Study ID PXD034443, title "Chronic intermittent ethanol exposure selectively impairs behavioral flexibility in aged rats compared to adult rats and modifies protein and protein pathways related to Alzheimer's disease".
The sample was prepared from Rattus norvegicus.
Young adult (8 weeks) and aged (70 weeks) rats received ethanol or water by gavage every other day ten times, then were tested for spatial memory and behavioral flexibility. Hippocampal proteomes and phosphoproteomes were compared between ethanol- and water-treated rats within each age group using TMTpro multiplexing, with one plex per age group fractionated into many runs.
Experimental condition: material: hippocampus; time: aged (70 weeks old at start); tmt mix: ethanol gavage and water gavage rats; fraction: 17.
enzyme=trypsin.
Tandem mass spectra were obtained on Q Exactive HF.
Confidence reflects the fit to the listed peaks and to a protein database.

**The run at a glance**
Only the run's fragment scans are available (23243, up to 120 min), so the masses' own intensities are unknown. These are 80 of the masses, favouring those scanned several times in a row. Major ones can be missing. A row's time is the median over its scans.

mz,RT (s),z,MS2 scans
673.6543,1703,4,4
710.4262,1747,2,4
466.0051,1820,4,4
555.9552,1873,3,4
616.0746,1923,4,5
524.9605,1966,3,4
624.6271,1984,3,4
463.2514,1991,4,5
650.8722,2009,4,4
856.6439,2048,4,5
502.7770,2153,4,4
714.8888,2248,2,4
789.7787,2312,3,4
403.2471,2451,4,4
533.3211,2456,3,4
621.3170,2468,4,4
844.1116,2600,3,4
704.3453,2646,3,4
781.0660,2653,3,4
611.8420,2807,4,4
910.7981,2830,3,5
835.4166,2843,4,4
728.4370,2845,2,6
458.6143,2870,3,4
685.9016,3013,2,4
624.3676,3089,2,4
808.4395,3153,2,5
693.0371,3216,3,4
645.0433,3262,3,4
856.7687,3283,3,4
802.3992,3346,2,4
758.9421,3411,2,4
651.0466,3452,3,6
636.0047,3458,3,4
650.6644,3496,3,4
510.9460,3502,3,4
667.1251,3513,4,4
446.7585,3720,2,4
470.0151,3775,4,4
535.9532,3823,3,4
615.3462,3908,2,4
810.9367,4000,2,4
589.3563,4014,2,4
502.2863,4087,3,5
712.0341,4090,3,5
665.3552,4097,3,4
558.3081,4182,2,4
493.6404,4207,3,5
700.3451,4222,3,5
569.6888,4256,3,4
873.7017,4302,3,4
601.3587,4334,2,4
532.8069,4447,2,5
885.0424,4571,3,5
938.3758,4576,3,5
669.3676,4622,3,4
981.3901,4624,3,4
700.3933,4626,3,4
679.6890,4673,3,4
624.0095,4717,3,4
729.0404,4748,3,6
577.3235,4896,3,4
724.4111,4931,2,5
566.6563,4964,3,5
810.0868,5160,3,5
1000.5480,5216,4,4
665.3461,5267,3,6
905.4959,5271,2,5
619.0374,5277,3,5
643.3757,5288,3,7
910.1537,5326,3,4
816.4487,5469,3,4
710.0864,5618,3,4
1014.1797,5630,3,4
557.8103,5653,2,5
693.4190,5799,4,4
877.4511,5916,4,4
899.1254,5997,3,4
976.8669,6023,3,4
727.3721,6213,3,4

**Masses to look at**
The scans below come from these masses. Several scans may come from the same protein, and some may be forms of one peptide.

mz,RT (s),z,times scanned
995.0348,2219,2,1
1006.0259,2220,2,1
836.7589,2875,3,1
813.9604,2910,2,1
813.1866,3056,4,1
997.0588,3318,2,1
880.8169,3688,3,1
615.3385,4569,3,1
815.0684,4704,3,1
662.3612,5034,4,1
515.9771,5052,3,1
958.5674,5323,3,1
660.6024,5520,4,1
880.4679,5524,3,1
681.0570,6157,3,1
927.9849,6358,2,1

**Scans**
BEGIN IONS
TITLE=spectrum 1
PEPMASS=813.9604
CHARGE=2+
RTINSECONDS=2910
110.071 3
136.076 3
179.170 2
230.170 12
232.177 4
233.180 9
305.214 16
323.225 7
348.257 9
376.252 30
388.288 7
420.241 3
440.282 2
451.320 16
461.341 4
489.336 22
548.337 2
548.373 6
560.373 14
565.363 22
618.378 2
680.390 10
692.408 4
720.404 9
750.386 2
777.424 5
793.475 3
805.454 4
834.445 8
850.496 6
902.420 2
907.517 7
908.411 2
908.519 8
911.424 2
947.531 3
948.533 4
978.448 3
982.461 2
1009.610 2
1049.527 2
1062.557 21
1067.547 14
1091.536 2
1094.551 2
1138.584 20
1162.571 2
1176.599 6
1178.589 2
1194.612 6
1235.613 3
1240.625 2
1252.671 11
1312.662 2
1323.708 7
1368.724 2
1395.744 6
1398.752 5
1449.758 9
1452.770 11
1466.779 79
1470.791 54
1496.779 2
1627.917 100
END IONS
Marked peaks:
376.25,b1
489.34,b2
565.36,y2
1062.56,b8
1138.58,y8
305.21,tag ion
451.32,y1
560.37,b3
1067.55,y7
680.39,y3
720.40,b4
348.26,a1
834.45,b6
908.52,y6 M+1
907.52,y6
1176.60,b9
850.50,y5
777.42,b5
692.41,a4
461.34,a2
805.45,precursor-NH3++
793.48,y4
947.53,b7
548.34,y2-NH3
Proposed peptide: (+304.21)-AIAC(+57.02)GGLDNK(+304.21) (99%)
From: Guanine nucleotide-binding protein subunit beta-5 (Gnb5, P62882)

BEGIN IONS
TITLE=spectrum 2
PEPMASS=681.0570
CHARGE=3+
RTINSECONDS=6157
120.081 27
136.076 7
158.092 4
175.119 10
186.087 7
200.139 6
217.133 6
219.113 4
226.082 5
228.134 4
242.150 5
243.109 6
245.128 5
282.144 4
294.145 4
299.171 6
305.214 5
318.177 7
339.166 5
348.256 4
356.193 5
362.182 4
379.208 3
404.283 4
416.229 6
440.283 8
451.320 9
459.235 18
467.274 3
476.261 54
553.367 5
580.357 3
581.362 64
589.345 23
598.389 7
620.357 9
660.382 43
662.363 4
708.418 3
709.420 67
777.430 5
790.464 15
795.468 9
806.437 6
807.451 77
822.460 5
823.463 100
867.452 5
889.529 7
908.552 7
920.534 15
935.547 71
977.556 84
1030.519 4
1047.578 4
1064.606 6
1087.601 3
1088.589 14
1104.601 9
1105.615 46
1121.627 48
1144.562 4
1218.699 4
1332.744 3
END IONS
Marked peaks:
823.46,b4
977.56,y9
807.45,y7
709.42,b3
581.36,b2
476.26,y4
1121.63,b7
1105.62,y10
660.38,y6
120.08,imm. F
589.35,y5
459.24,y4-NH3
920.53,y8
1088.59,y10-NH3
175.12,y1
1104.60,b7-NH3
795.47,a4
440.28,a1
136.08,imm. Y
186.09,internal QG
243.11,internal QN
217.13,internal PF-CO
299.17,internal LQG
806.44,b4-NH3
1064.61,b6
200.14,internal NL-CO
242.15,internal IQ
305.21,tag ion
553.37,a2
356.19,internal IQN
245.13,internal PF
1218.70,y11
219.11,internal FA
158.09,y1-NH3
228.13,internal NL
362.18,y3-NH3
1047.58,b6-NH3
379.21,y3
1332.74,y12
Proposed peptide: (+304.21)-YIQNLQGLFALPFGR (99%)
From: E3 ubiquitin-protein ligase TRIP12 (Trip12, F1LP64)

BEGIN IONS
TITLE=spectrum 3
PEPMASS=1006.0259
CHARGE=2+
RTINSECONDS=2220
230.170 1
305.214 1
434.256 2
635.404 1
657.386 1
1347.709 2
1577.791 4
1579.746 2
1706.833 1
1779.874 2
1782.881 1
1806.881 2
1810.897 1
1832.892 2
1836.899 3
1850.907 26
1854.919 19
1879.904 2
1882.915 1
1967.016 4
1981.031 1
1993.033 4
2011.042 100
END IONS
Marked peaks:
2011.04,precursor
1577.79,y13
434.26,b1
635.40,y3
305.21,tag ion
Proposed peptide: (+304.21)-ETESSSASAVTPSK(+304.21) with a sodium ion in place of a proton (+21.982 Da) (unlocalised) (40%)
From: Ubiquitin carboxyl-terminal hydrolase (Usp14, Q5U2N2), if the peptide is right

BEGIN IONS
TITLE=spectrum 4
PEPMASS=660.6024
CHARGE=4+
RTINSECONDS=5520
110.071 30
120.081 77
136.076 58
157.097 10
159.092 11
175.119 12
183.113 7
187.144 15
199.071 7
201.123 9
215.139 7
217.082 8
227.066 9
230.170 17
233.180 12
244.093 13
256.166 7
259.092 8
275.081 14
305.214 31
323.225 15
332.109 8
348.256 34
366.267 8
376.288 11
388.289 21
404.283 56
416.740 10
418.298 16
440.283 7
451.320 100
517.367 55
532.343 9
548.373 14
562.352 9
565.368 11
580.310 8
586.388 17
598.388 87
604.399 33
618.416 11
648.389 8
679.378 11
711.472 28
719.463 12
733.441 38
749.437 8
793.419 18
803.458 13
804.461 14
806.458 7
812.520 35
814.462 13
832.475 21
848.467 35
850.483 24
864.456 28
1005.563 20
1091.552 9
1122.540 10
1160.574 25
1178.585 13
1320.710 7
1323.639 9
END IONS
Marked peaks:
451.32,y1
598.39,y2
120.08,imm. F
136.08,imm. Y
404.28,b1
517.37,b2
733.44,b4
812.52,y4
848.47,b5
604.40,b3
305.21,tag ion
711.47,y3
1160.57,b8-H2O
586.39,b3-H2O
187.14,internal TL-CO
275.08,internal C(+57.02)N
1178.59,b8
244.09,internal DQ
376.29,a1
1091.55,b7
201.12,internal LS
1323.64,b9-H2O
217.08,internal SE
332.11,internal SED
215.14,internal TL
199.07,internal SE-H2O
183.11,internal LS-H2O
Proposed peptide: (+304.21)-VLSEDQDSYLC(+57.02)NVTLFK(+304.21) (99%)
From: V-type proton ATPase subunit C 1 (Atp6v1c1, Q5FVI6)

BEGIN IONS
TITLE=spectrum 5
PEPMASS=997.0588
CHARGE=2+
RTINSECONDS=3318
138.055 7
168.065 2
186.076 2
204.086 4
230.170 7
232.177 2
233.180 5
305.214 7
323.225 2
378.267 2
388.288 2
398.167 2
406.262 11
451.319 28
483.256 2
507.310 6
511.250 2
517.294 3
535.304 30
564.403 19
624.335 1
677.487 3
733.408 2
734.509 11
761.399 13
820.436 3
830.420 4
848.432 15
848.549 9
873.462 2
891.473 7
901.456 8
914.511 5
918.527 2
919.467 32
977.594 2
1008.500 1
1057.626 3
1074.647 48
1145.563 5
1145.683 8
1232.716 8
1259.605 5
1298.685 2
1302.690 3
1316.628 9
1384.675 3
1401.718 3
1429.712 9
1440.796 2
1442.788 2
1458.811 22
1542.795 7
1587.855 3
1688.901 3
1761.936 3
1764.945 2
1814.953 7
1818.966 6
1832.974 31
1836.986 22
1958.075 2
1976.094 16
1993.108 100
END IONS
Marked peaks:
1993.11,precursor
1074.65,y7
919.47,b6
535.30,b2
451.32,y1
1458.81,y11
564.40,y2
848.43,b5
761.40,b4
406.26,b1
734.51,y4
1429.71,b11
848.55,y5
1316.63,b10
901.46,b6-H2O
1232.72,y9
1145.68,y8
891.47,a6
305.21,tag ion
1542.80,b12
507.31,a2
1259.61,b9
1145.56,b8
830.42,b5-H2O
1057.63,y7-NH3
677.49,y3
820.44,a5
517.29,b2-H2O
1587.86,y12
1401.72,a11
733.41,a4
977.59,y6
511.25,internal PENGI
378.27,a1
1440.80,y11-H2O
398.17,internal PENG
624.34,internal PENGIL
Proposed peptide: (+304.21)-TEPESAPENGILK(+304.21) (99%)
From: cAMP regulated phosphoprotein 21 (Arpp21, A0A0G2JVX9)

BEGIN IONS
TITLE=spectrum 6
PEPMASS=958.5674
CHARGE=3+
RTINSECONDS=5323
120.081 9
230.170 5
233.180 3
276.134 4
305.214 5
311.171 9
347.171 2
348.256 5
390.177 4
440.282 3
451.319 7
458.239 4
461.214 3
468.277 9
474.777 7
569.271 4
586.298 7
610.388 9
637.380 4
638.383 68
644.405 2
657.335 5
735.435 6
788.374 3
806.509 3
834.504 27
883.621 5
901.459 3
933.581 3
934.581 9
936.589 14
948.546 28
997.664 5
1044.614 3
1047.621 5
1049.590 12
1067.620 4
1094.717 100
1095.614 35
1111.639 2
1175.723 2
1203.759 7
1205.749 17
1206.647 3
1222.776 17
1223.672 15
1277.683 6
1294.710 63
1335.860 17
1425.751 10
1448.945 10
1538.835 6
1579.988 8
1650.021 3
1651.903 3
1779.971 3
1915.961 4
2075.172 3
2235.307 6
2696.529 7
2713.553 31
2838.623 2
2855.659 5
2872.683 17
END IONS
Marked peaks:
1094.72,y4
638.38,b3
1294.71,b9
1095.61,b7
948.55,b6
834.50,b5
1205.75,y5-NH3
1335.86,y6
1222.78,y5
1223.67,b8
1448.95,y7
1425.75,b10
120.08,imm. F
610.39,a3
311.17,internal PVN
468.28,b1
1579.99,y8
586.30,internal PVNFQ
451.32,y1
1538.84,b11
735.44,b4
1277.68,b9-NH3
883.62,y2
657.34,internal PVNFQA
305.21,tag ion
997.66,y3
390.18,internal NFQ
276.13,internal FQ
1067.62,a7
458.24,internal PVNF
1206.65,b8-NH3
806.51,a5
1779.97,b13
440.28,a1
461.21,internal NFQA
347.17,internal FQA
644.41,internal PNK(+304.21)
Proposed peptide: (+304.21)-YGLPVNFQAMLLQPNK(+304.21)K(+304.21) (99%)
From: V-type proton ATPase subunit C 1 (Atp6v1c1, Q5FVI6)

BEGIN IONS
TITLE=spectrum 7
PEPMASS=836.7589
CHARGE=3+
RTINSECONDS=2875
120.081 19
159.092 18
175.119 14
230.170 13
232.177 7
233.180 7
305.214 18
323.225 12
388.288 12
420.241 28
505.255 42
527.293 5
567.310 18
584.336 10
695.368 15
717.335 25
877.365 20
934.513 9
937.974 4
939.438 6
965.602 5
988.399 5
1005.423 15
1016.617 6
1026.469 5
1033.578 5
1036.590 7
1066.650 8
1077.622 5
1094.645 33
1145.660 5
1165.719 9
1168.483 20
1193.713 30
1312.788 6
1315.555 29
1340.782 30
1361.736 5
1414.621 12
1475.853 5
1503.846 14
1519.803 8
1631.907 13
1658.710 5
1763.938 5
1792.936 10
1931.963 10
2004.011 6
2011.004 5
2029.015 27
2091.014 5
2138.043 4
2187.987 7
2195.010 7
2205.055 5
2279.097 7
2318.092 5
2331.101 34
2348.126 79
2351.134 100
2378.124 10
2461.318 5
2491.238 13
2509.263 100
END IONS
Marked peaks:
505.26,y4
1094.65,b4
1340.78,b6
1193.71,b5
1315.56,y10
717.34,y6
1168.48,y9
877.37,y7
120.08,imm. F
305.21,tag ion
1005.42,y8
175.12,y1
1503.85,b7
1631.91,b8
1414.62,y11
1165.72,a5
1066.65,a4
2004.01,b11
1312.79,a6
965.60,b3
988.40,y8-NH3
1077.62,b4-NH3
1475.85,a7
Proposed peptide: (+304.21)-NK(+304.21)NEVFYQC(+57.02)PDQMAR (99%)
From: F-box only protein 3 (Fbxo3, D4ABP9)

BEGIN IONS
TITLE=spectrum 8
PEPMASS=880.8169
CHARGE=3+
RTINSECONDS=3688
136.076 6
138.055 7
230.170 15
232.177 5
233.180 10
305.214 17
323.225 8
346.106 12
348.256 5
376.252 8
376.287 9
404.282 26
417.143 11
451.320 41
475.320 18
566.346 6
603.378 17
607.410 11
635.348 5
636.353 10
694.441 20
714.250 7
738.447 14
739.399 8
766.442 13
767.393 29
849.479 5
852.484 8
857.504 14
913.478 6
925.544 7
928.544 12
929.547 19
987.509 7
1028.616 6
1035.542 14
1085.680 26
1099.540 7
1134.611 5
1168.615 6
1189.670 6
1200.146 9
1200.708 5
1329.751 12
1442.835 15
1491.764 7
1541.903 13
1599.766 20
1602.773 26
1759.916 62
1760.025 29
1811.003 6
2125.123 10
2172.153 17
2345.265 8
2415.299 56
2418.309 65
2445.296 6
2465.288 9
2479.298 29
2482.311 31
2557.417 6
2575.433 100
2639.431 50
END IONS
Marked peaks:
451.32,y1
1085.68,y4
404.28,b1
475.32,b2
305.21,tag ion
603.38,b3
1442.84,y7
1035.54,b7-CH4SO
738.45,a4
1541.90,y8
766.44,b4
1329.75,y6
376.29,a1
1491.76,b11-CH4SO
1099.54,b7
566.35,y2
913.48,b5
1811.00,y11-CH4SO
136.08,imm. Y
1134.61,b8-CH4SO
849.48,b5-CH4SO
1200.71,y5
Proposed peptide: (+304.21)-VAQYM(+15.99)ADVLEDSK(+304.21)DK(+304.21) (99%)
From: V-type proton ATPase subunit C 1 (Atp6v1c1, Q5FVI6)

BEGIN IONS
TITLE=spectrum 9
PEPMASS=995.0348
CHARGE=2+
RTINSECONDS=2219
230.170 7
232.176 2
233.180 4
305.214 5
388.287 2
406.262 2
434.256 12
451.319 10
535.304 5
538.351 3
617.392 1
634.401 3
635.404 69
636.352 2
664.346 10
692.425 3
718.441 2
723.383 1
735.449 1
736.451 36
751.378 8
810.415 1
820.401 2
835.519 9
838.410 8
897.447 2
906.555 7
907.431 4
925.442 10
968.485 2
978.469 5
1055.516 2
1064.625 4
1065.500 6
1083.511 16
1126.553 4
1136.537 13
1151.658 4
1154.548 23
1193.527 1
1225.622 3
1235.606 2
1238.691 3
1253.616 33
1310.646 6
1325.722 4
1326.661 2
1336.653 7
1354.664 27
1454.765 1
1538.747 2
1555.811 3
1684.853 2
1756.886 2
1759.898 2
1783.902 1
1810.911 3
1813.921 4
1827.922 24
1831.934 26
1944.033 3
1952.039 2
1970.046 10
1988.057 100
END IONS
Marked peaks:
635.40,y3
736.45,y4
1253.62,b10
1354.66,b11
1154.55,b9
1083.51,b8
1136.54,b9-H2O
434.26,b1
664.35,b3
451.32,y1
925.44,b6
835.52,y5
751.38,b4
838.41,b5
1336.65,b11-H2O
906.56,y6
1065.50,b8-H2O
305.21,tag ion
978.47,b7-H2O
535.30,b2
1064.63,y8
907.43,b6-H2O
1325.72,y11
1151.66,y9
1126.55,a9
538.35,y2
1225.62,a10
1238.69,y10
1555.81,y13
820.40,b5-H2O
1235.61,b10-H2O
1055.52,a8
1538.75,b13
636.35,a3
406.26,a1
1326.66,a11
897.45,a6
718.44,y4-H2O
617.39,y3-H2O
1454.77,y12
810.42,a5
723.38,a4
Proposed peptide: (+304.21)-ETESSSASAVTPSK(+304.21) (99%)
From: Ubiquitin carboxyl-terminal hydrolase (Usp14, Q5U2N2)

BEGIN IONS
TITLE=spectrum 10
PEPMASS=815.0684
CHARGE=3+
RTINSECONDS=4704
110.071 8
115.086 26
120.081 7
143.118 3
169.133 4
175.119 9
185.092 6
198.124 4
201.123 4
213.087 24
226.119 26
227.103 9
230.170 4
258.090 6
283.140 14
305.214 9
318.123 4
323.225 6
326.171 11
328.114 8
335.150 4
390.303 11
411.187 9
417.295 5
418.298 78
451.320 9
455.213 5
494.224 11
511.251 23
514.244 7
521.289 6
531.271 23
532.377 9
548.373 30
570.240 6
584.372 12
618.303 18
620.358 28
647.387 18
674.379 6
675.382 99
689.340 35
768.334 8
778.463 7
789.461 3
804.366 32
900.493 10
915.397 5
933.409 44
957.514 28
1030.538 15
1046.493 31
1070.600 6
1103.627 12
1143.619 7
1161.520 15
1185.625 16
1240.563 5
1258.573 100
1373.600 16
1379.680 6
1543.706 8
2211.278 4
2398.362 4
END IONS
Marked peaks:
1258.57,y11
675.38,b3
418.30,b1
933.41,y8
689.34,y6
804.37,y7
1046.49,y9
957.51,b6
226.12,internal PQ
213.09,internal DP
531.27,y4
511.25,internal PQGLD
647.39,a3
618.30,y5
1373.60,y12
1185.63,b8
1161.52,y10
283.14,internal PQG
390.30,a1
326.17,internal LDP
900.49,b5
305.21,tag ion
175.12,y1
328.11,internal DPD
1543.71,y14
514.24,y4-NH3
570.24,internal PDIED
185.09,internal SP
1070.60,b7
258.09,internal PC(+57.02)
915.40,y8-H2O
1240.56,y11-H2O
455.21,internal PDIE
318.12,y2-NH3
198.12,internal PQ-CO
335.15,y2
Proposed peptide: (+304.21)-LPC(+57.02)PQGLDPDIEDASPVC(+57.02)R (99%)
From: Dual E2 ubiquitin-conjugating enzyme/E3 ubiquitin-protein ligase BIRC6 (Birc6, A0A0G2JZ53)

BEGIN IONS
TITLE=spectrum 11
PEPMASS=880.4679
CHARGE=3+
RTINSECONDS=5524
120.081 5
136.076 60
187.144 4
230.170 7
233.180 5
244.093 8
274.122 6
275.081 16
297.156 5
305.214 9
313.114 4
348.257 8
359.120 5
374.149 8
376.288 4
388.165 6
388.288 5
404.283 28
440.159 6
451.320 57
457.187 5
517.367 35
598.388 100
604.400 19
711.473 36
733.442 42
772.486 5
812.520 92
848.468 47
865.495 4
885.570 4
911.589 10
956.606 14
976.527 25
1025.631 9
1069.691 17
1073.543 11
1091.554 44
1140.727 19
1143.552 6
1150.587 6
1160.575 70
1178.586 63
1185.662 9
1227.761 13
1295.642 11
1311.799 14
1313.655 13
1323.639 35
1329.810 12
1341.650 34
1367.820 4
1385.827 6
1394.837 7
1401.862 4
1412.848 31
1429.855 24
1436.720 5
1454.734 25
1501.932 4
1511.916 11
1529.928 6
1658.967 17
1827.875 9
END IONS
Same neutral mass as scan 4, at another charge and at about the same time. Recurring here: that scan's b4, b5, b7, b8, y1, y2, y3 and y4.
Marked peaks:
598.39,y2
812.52,y4
1160.58,b8-H2O
1178.59,b8
136.08,imm. Y
451.32,y1
848.47,b5
1091.55,b7
733.44,b4
711.47,y3
517.37,b2
1323.64,b9-H2O
1341.65,b9
404.28,b1
1454.73,b10
976.53,b6
604.40,b3
275.08,internal C(+57.02)N
1313.66,a9
1073.54,b7-H2O
911.59,y5
1827.88,b13
1025.63,y6
305.21,tag ion
1185.66,y7
374.15,internal C(+57.02)NV
244.09,internal DQ
274.12,internal LC(+57.02)
1150.59,a8
388.17,internal LC(+57.02)N
120.08,imm. F
1436.72,b10-H2O
359.12,internal DQD
376.29,a1
Proposed peptide: (+304.21)-VLSEDQDSYLC(+57.02)NVTLFK(+304.21) (99%)
From: V-type proton ATPase subunit C 1 (Atp6v1c1, Q5FVI6)

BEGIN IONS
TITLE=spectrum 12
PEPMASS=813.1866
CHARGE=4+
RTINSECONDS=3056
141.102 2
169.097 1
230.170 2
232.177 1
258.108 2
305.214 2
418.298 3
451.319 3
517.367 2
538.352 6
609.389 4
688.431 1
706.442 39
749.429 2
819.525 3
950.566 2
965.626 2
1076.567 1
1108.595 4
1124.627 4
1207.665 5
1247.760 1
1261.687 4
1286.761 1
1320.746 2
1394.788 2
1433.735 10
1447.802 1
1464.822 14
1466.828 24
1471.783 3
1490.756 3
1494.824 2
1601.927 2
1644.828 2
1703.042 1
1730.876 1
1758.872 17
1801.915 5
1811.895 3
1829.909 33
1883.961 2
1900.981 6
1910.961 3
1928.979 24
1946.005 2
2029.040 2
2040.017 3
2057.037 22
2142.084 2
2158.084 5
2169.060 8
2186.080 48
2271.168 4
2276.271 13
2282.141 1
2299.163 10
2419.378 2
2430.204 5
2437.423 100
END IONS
Marked peaks:
2186.08,b19
706.44,y4
1829.91,b16
1928.98,b17
2057.04,b18
1758.87,b15
2299.16,b20
1433.74,b11
2169.06,b19-NH3
538.35,y2
1900.98,a17
1801.92,a16
2158.08,a19
2430.20,b21
1124.63,b8
609.39,y3
2271.17,a20
1261.69,b9
819.53,y5
2040.02,b18-NH3
1910.96,b17-H2O
451.32,y1
1490.76,b12
1811.90,b16-H2O
1320.75,y9
305.21,tag ion
950.57,y6
2029.04,a18
1644.83,b14
258.11,internal QE
141.10,internal PA-CO
688.43,y4-H2O
1730.88,a15
169.10,internal PA
2282.14,b20-NH3
Proposed peptide: (+304.21)-GRPAPGFHHGDGPGNAVQEIMIPASK(+304.21) picked at isotope +1 (99%)
From: Far upstream element-binding protein 1 (Fubp1, Q32PX7)

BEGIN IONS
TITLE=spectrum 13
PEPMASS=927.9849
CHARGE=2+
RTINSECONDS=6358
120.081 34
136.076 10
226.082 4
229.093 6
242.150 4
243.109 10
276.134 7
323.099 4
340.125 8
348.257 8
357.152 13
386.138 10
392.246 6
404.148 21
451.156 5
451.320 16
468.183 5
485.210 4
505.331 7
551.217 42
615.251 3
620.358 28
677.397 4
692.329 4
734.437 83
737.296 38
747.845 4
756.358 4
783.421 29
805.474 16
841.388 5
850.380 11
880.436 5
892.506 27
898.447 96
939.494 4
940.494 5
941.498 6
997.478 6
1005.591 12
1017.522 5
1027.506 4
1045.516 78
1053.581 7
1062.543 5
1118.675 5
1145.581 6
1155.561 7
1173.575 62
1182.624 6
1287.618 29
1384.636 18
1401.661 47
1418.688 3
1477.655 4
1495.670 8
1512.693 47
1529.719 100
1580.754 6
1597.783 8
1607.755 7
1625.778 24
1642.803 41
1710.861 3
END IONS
Marked peaks:
734.44,y4
551.22,b4
737.30,b5
120.08,imm. F
620.36,y3-NH3
892.51,y6
404.15,b3
805.47,y5
451.32,y1
1005.59,y7
850.38,b6
386.14,b3-H2O
1118.68,y8
Proposed peptide: (+42.01)-MTEFWLISAPGEK(+304.21) (99%)
From: V-type proton ATPase subunit C 1 (Atp6v1c1, Q5FVI6)

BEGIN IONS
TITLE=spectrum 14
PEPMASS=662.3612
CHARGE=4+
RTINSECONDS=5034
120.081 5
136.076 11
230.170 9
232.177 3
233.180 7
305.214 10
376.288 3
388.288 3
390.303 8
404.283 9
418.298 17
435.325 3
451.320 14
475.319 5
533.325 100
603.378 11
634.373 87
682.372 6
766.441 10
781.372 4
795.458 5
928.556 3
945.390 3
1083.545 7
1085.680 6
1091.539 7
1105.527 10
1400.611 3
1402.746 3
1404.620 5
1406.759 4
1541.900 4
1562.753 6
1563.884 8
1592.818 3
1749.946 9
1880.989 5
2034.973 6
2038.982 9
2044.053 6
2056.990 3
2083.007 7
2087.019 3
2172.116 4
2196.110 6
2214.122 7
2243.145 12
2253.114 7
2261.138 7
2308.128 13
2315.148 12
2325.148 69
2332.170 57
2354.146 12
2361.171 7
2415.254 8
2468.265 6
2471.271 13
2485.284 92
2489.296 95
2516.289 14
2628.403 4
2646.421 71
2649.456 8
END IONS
Marked peaks:
2646.42,precursor
451.32,y1
2243.15,y14
136.08,imm. Y
603.38,b3
1105.53,b7
305.21,tag ion
766.44,b4
404.28,b1
1749.95,y10
1085.68,y4
2196.11,b14
2044.05,y12
1880.99,y11
475.32,b2
2172.12,y13
1541.90,y8
376.29,a1
Proposed peptide: (+304.21)-VAQYMADVLEDSK(+304.21)DK(+304.21) with a sodium ion in place of a proton (+21.982 Da); the site is not settled (40%)
From: V-type proton ATPase subunit C 1 (Atp6v1c1, Q5FVI6), if the peptide is right

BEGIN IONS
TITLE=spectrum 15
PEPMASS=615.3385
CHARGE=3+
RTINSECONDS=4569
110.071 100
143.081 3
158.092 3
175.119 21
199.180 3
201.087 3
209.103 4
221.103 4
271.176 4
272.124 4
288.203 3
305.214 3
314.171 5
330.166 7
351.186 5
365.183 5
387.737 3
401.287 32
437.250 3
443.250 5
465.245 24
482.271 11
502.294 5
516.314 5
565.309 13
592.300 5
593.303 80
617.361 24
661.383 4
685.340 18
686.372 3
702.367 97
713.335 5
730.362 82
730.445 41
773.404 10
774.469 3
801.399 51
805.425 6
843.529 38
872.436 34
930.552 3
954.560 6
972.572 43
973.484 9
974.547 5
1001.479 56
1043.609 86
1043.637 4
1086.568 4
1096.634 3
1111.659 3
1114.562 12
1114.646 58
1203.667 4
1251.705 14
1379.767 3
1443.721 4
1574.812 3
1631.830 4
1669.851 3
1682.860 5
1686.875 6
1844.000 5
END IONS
Marked peaks:
110.07,imm. H
702.37,a3
1043.61,y9
730.36,b3
593.30,b2
1114.65,y10
1001.48,b6
801.40,b4
972.57,y8
730.45,y6
843.53,y7
872.44,b5
401.29,y3
617.36,y5
465.25,b1
175.12,y1
1251.71,y11
565.31,a2
1114.56,b7
773.40,a4
973.48,a6
330.17,internal ITD
954.56,y8-H2O
516.31,y4
713.34,b3-NH3
1844.00,precursor
314.17,internal AEI
443.25,internal IITD
271.18,y2-NH3
272.12,internal AAE
1443.72,b10
209.10,internal HA
1086.57,a7
158.09,y1-NH3
288.20,y2
305.21,tag ion
437.25,a1
1379.77,y12
201.09,internal AE
143.08,internal AA
1096.63,y10-H2O
Proposed peptide: (+304.21)-C(+57.02)QHAAEIITDLLR (99%)
From: Far upstream element-binding protein 1 (Fubp1, Q32PX7)

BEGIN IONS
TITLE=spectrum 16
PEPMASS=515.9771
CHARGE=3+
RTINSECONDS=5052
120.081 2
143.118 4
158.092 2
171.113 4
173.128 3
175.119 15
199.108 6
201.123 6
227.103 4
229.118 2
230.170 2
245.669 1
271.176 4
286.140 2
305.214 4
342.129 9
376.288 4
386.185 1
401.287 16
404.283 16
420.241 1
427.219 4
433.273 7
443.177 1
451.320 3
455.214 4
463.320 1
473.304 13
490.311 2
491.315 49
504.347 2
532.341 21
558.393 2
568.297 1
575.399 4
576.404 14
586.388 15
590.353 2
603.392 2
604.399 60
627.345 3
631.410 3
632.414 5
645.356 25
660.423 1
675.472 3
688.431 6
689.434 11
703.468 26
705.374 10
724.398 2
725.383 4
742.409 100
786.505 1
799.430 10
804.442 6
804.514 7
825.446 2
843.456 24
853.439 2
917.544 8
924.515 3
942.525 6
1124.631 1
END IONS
Marked peaks:
742.41,y6
604.40,b3
491.32,b2
703.47,b4
645.36,y5
843.46,y7
401.29,y3
404.28,b1
586.39,b3-H2O
175.12,y1
576.40,a3
473.30,b2-H2O
342.13,internal PED
804.51,b5
942.53,y8
199.11,internal TP
201.12,internal SI
455.21,internal PEDI
171.11,internal TP-CO
227.10,internal PE
305.21,tag ion
271.18,y2-NH3
427.22,internal VTPE
376.29,a1
725.38,y6-NH3
924.52,y8-H2O
675.47,a4
627.35,y5-H2O
173.13,internal SI-CO
724.40,y6-H2O
229.12,internal DI
825.45,y7-H2O
158.09,y1-NH3
443.18,internal TPED
463.32,a2
786.51,b5-H2O
1124.63,y10-H2O
568.30,internal PEDIL
Proposed peptide: (+304.21)-VSIVTPEDILR (99%)
From: Ubiquitin carboxyl-terminal hydrolase (Usp14, Q5U2N2)

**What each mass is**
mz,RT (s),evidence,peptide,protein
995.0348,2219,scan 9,(+304.21)-ETESSSASAVTPSK(+304.21),Usp14
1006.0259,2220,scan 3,"(+304.21)-ETESSSASAVTPSK(+304.21), carrying a sodium ion in place of a proton (+21.982 Da) at an undetermined site (only a guess)","Usp14, if the peptide is right"
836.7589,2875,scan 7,(+304.21)-NK(+304.21)NEVFYQC(+57.02)PDQMAR,Fbxo3
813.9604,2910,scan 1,(+304.21)-AIAC(+57.02)GGLDNK(+304.21),Gnb5
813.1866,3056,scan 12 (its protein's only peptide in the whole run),(+304.21)-GRPAPGFHHGDGPGNAVQEIMIPASK(+304.21) picked at isotope +1,Fubp1 (rests on one peptide)
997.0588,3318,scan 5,(+304.21)-TEPESAPENGILK(+304.21),Arpp21
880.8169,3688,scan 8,(+304.21)-VAQYM(+15.99)ADVLEDSK(+304.21)DK(+304.21),Atp6v1c1
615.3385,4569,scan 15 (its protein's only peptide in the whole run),(+304.21)-C(+57.02)QHAAEIITDLLR,Fubp1 (rests on one peptide)
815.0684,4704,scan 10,(+304.21)-LPC(+57.02)PQGLDPDIEDASPVC(+57.02)R,Birc6
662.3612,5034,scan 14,"(+304.21)-VAQYMADVLEDSK(+304.21)DK(+304.21) plus a sodium ion in place of a proton (+21.982 Da), site not determined (only a guess)","Atp6v1c1, if the peptide is right"
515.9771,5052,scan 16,(+304.21)-VSIVTPEDILR,Usp14
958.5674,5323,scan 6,(+304.21)-YGLPVNFQAMLLQPNK(+304.21)K(+304.21),Atp6v1c1
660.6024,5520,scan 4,(+304.21)-VLSEDQDSYLC(+57.02)NVTLFK(+304.21),Atp6v1c1
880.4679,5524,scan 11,(+304.21)-VLSEDQDSYLC(+57.02)NVTLFK(+304.21),Atp6v1c1
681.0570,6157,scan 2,(+304.21)-YIQNLQGLFALPFGR,Trip12
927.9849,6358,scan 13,(+42.01)-MTEFWLISAPGEK(+304.21),Atp6v1c1

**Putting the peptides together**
- Scans 4, 6, 8, 11 and 13: 4 peptides of V-type proton ATPase subunit C 1 (Atp6v1c1, Q5FVI6). These scans cover residues 1-13, 72-86, 215-231 and 310-326 of its 382 residues. Scan 14 may belong here too.
- Scans 9 and 16: 2 peptides of Ubiquitin carboxyl-terminal hydrolase (Usp14, Q5U2N2). These scans cover residues 225-238 and 454-464 of its 493 residues. Scan 3 may belong here too.
- Scans 12 and 15: 2 peptides of Far upstream element-binding protein 1 (Fubp1, Q32PX7). These scans cover residues 166-191 and 327-339 of its 639 residues.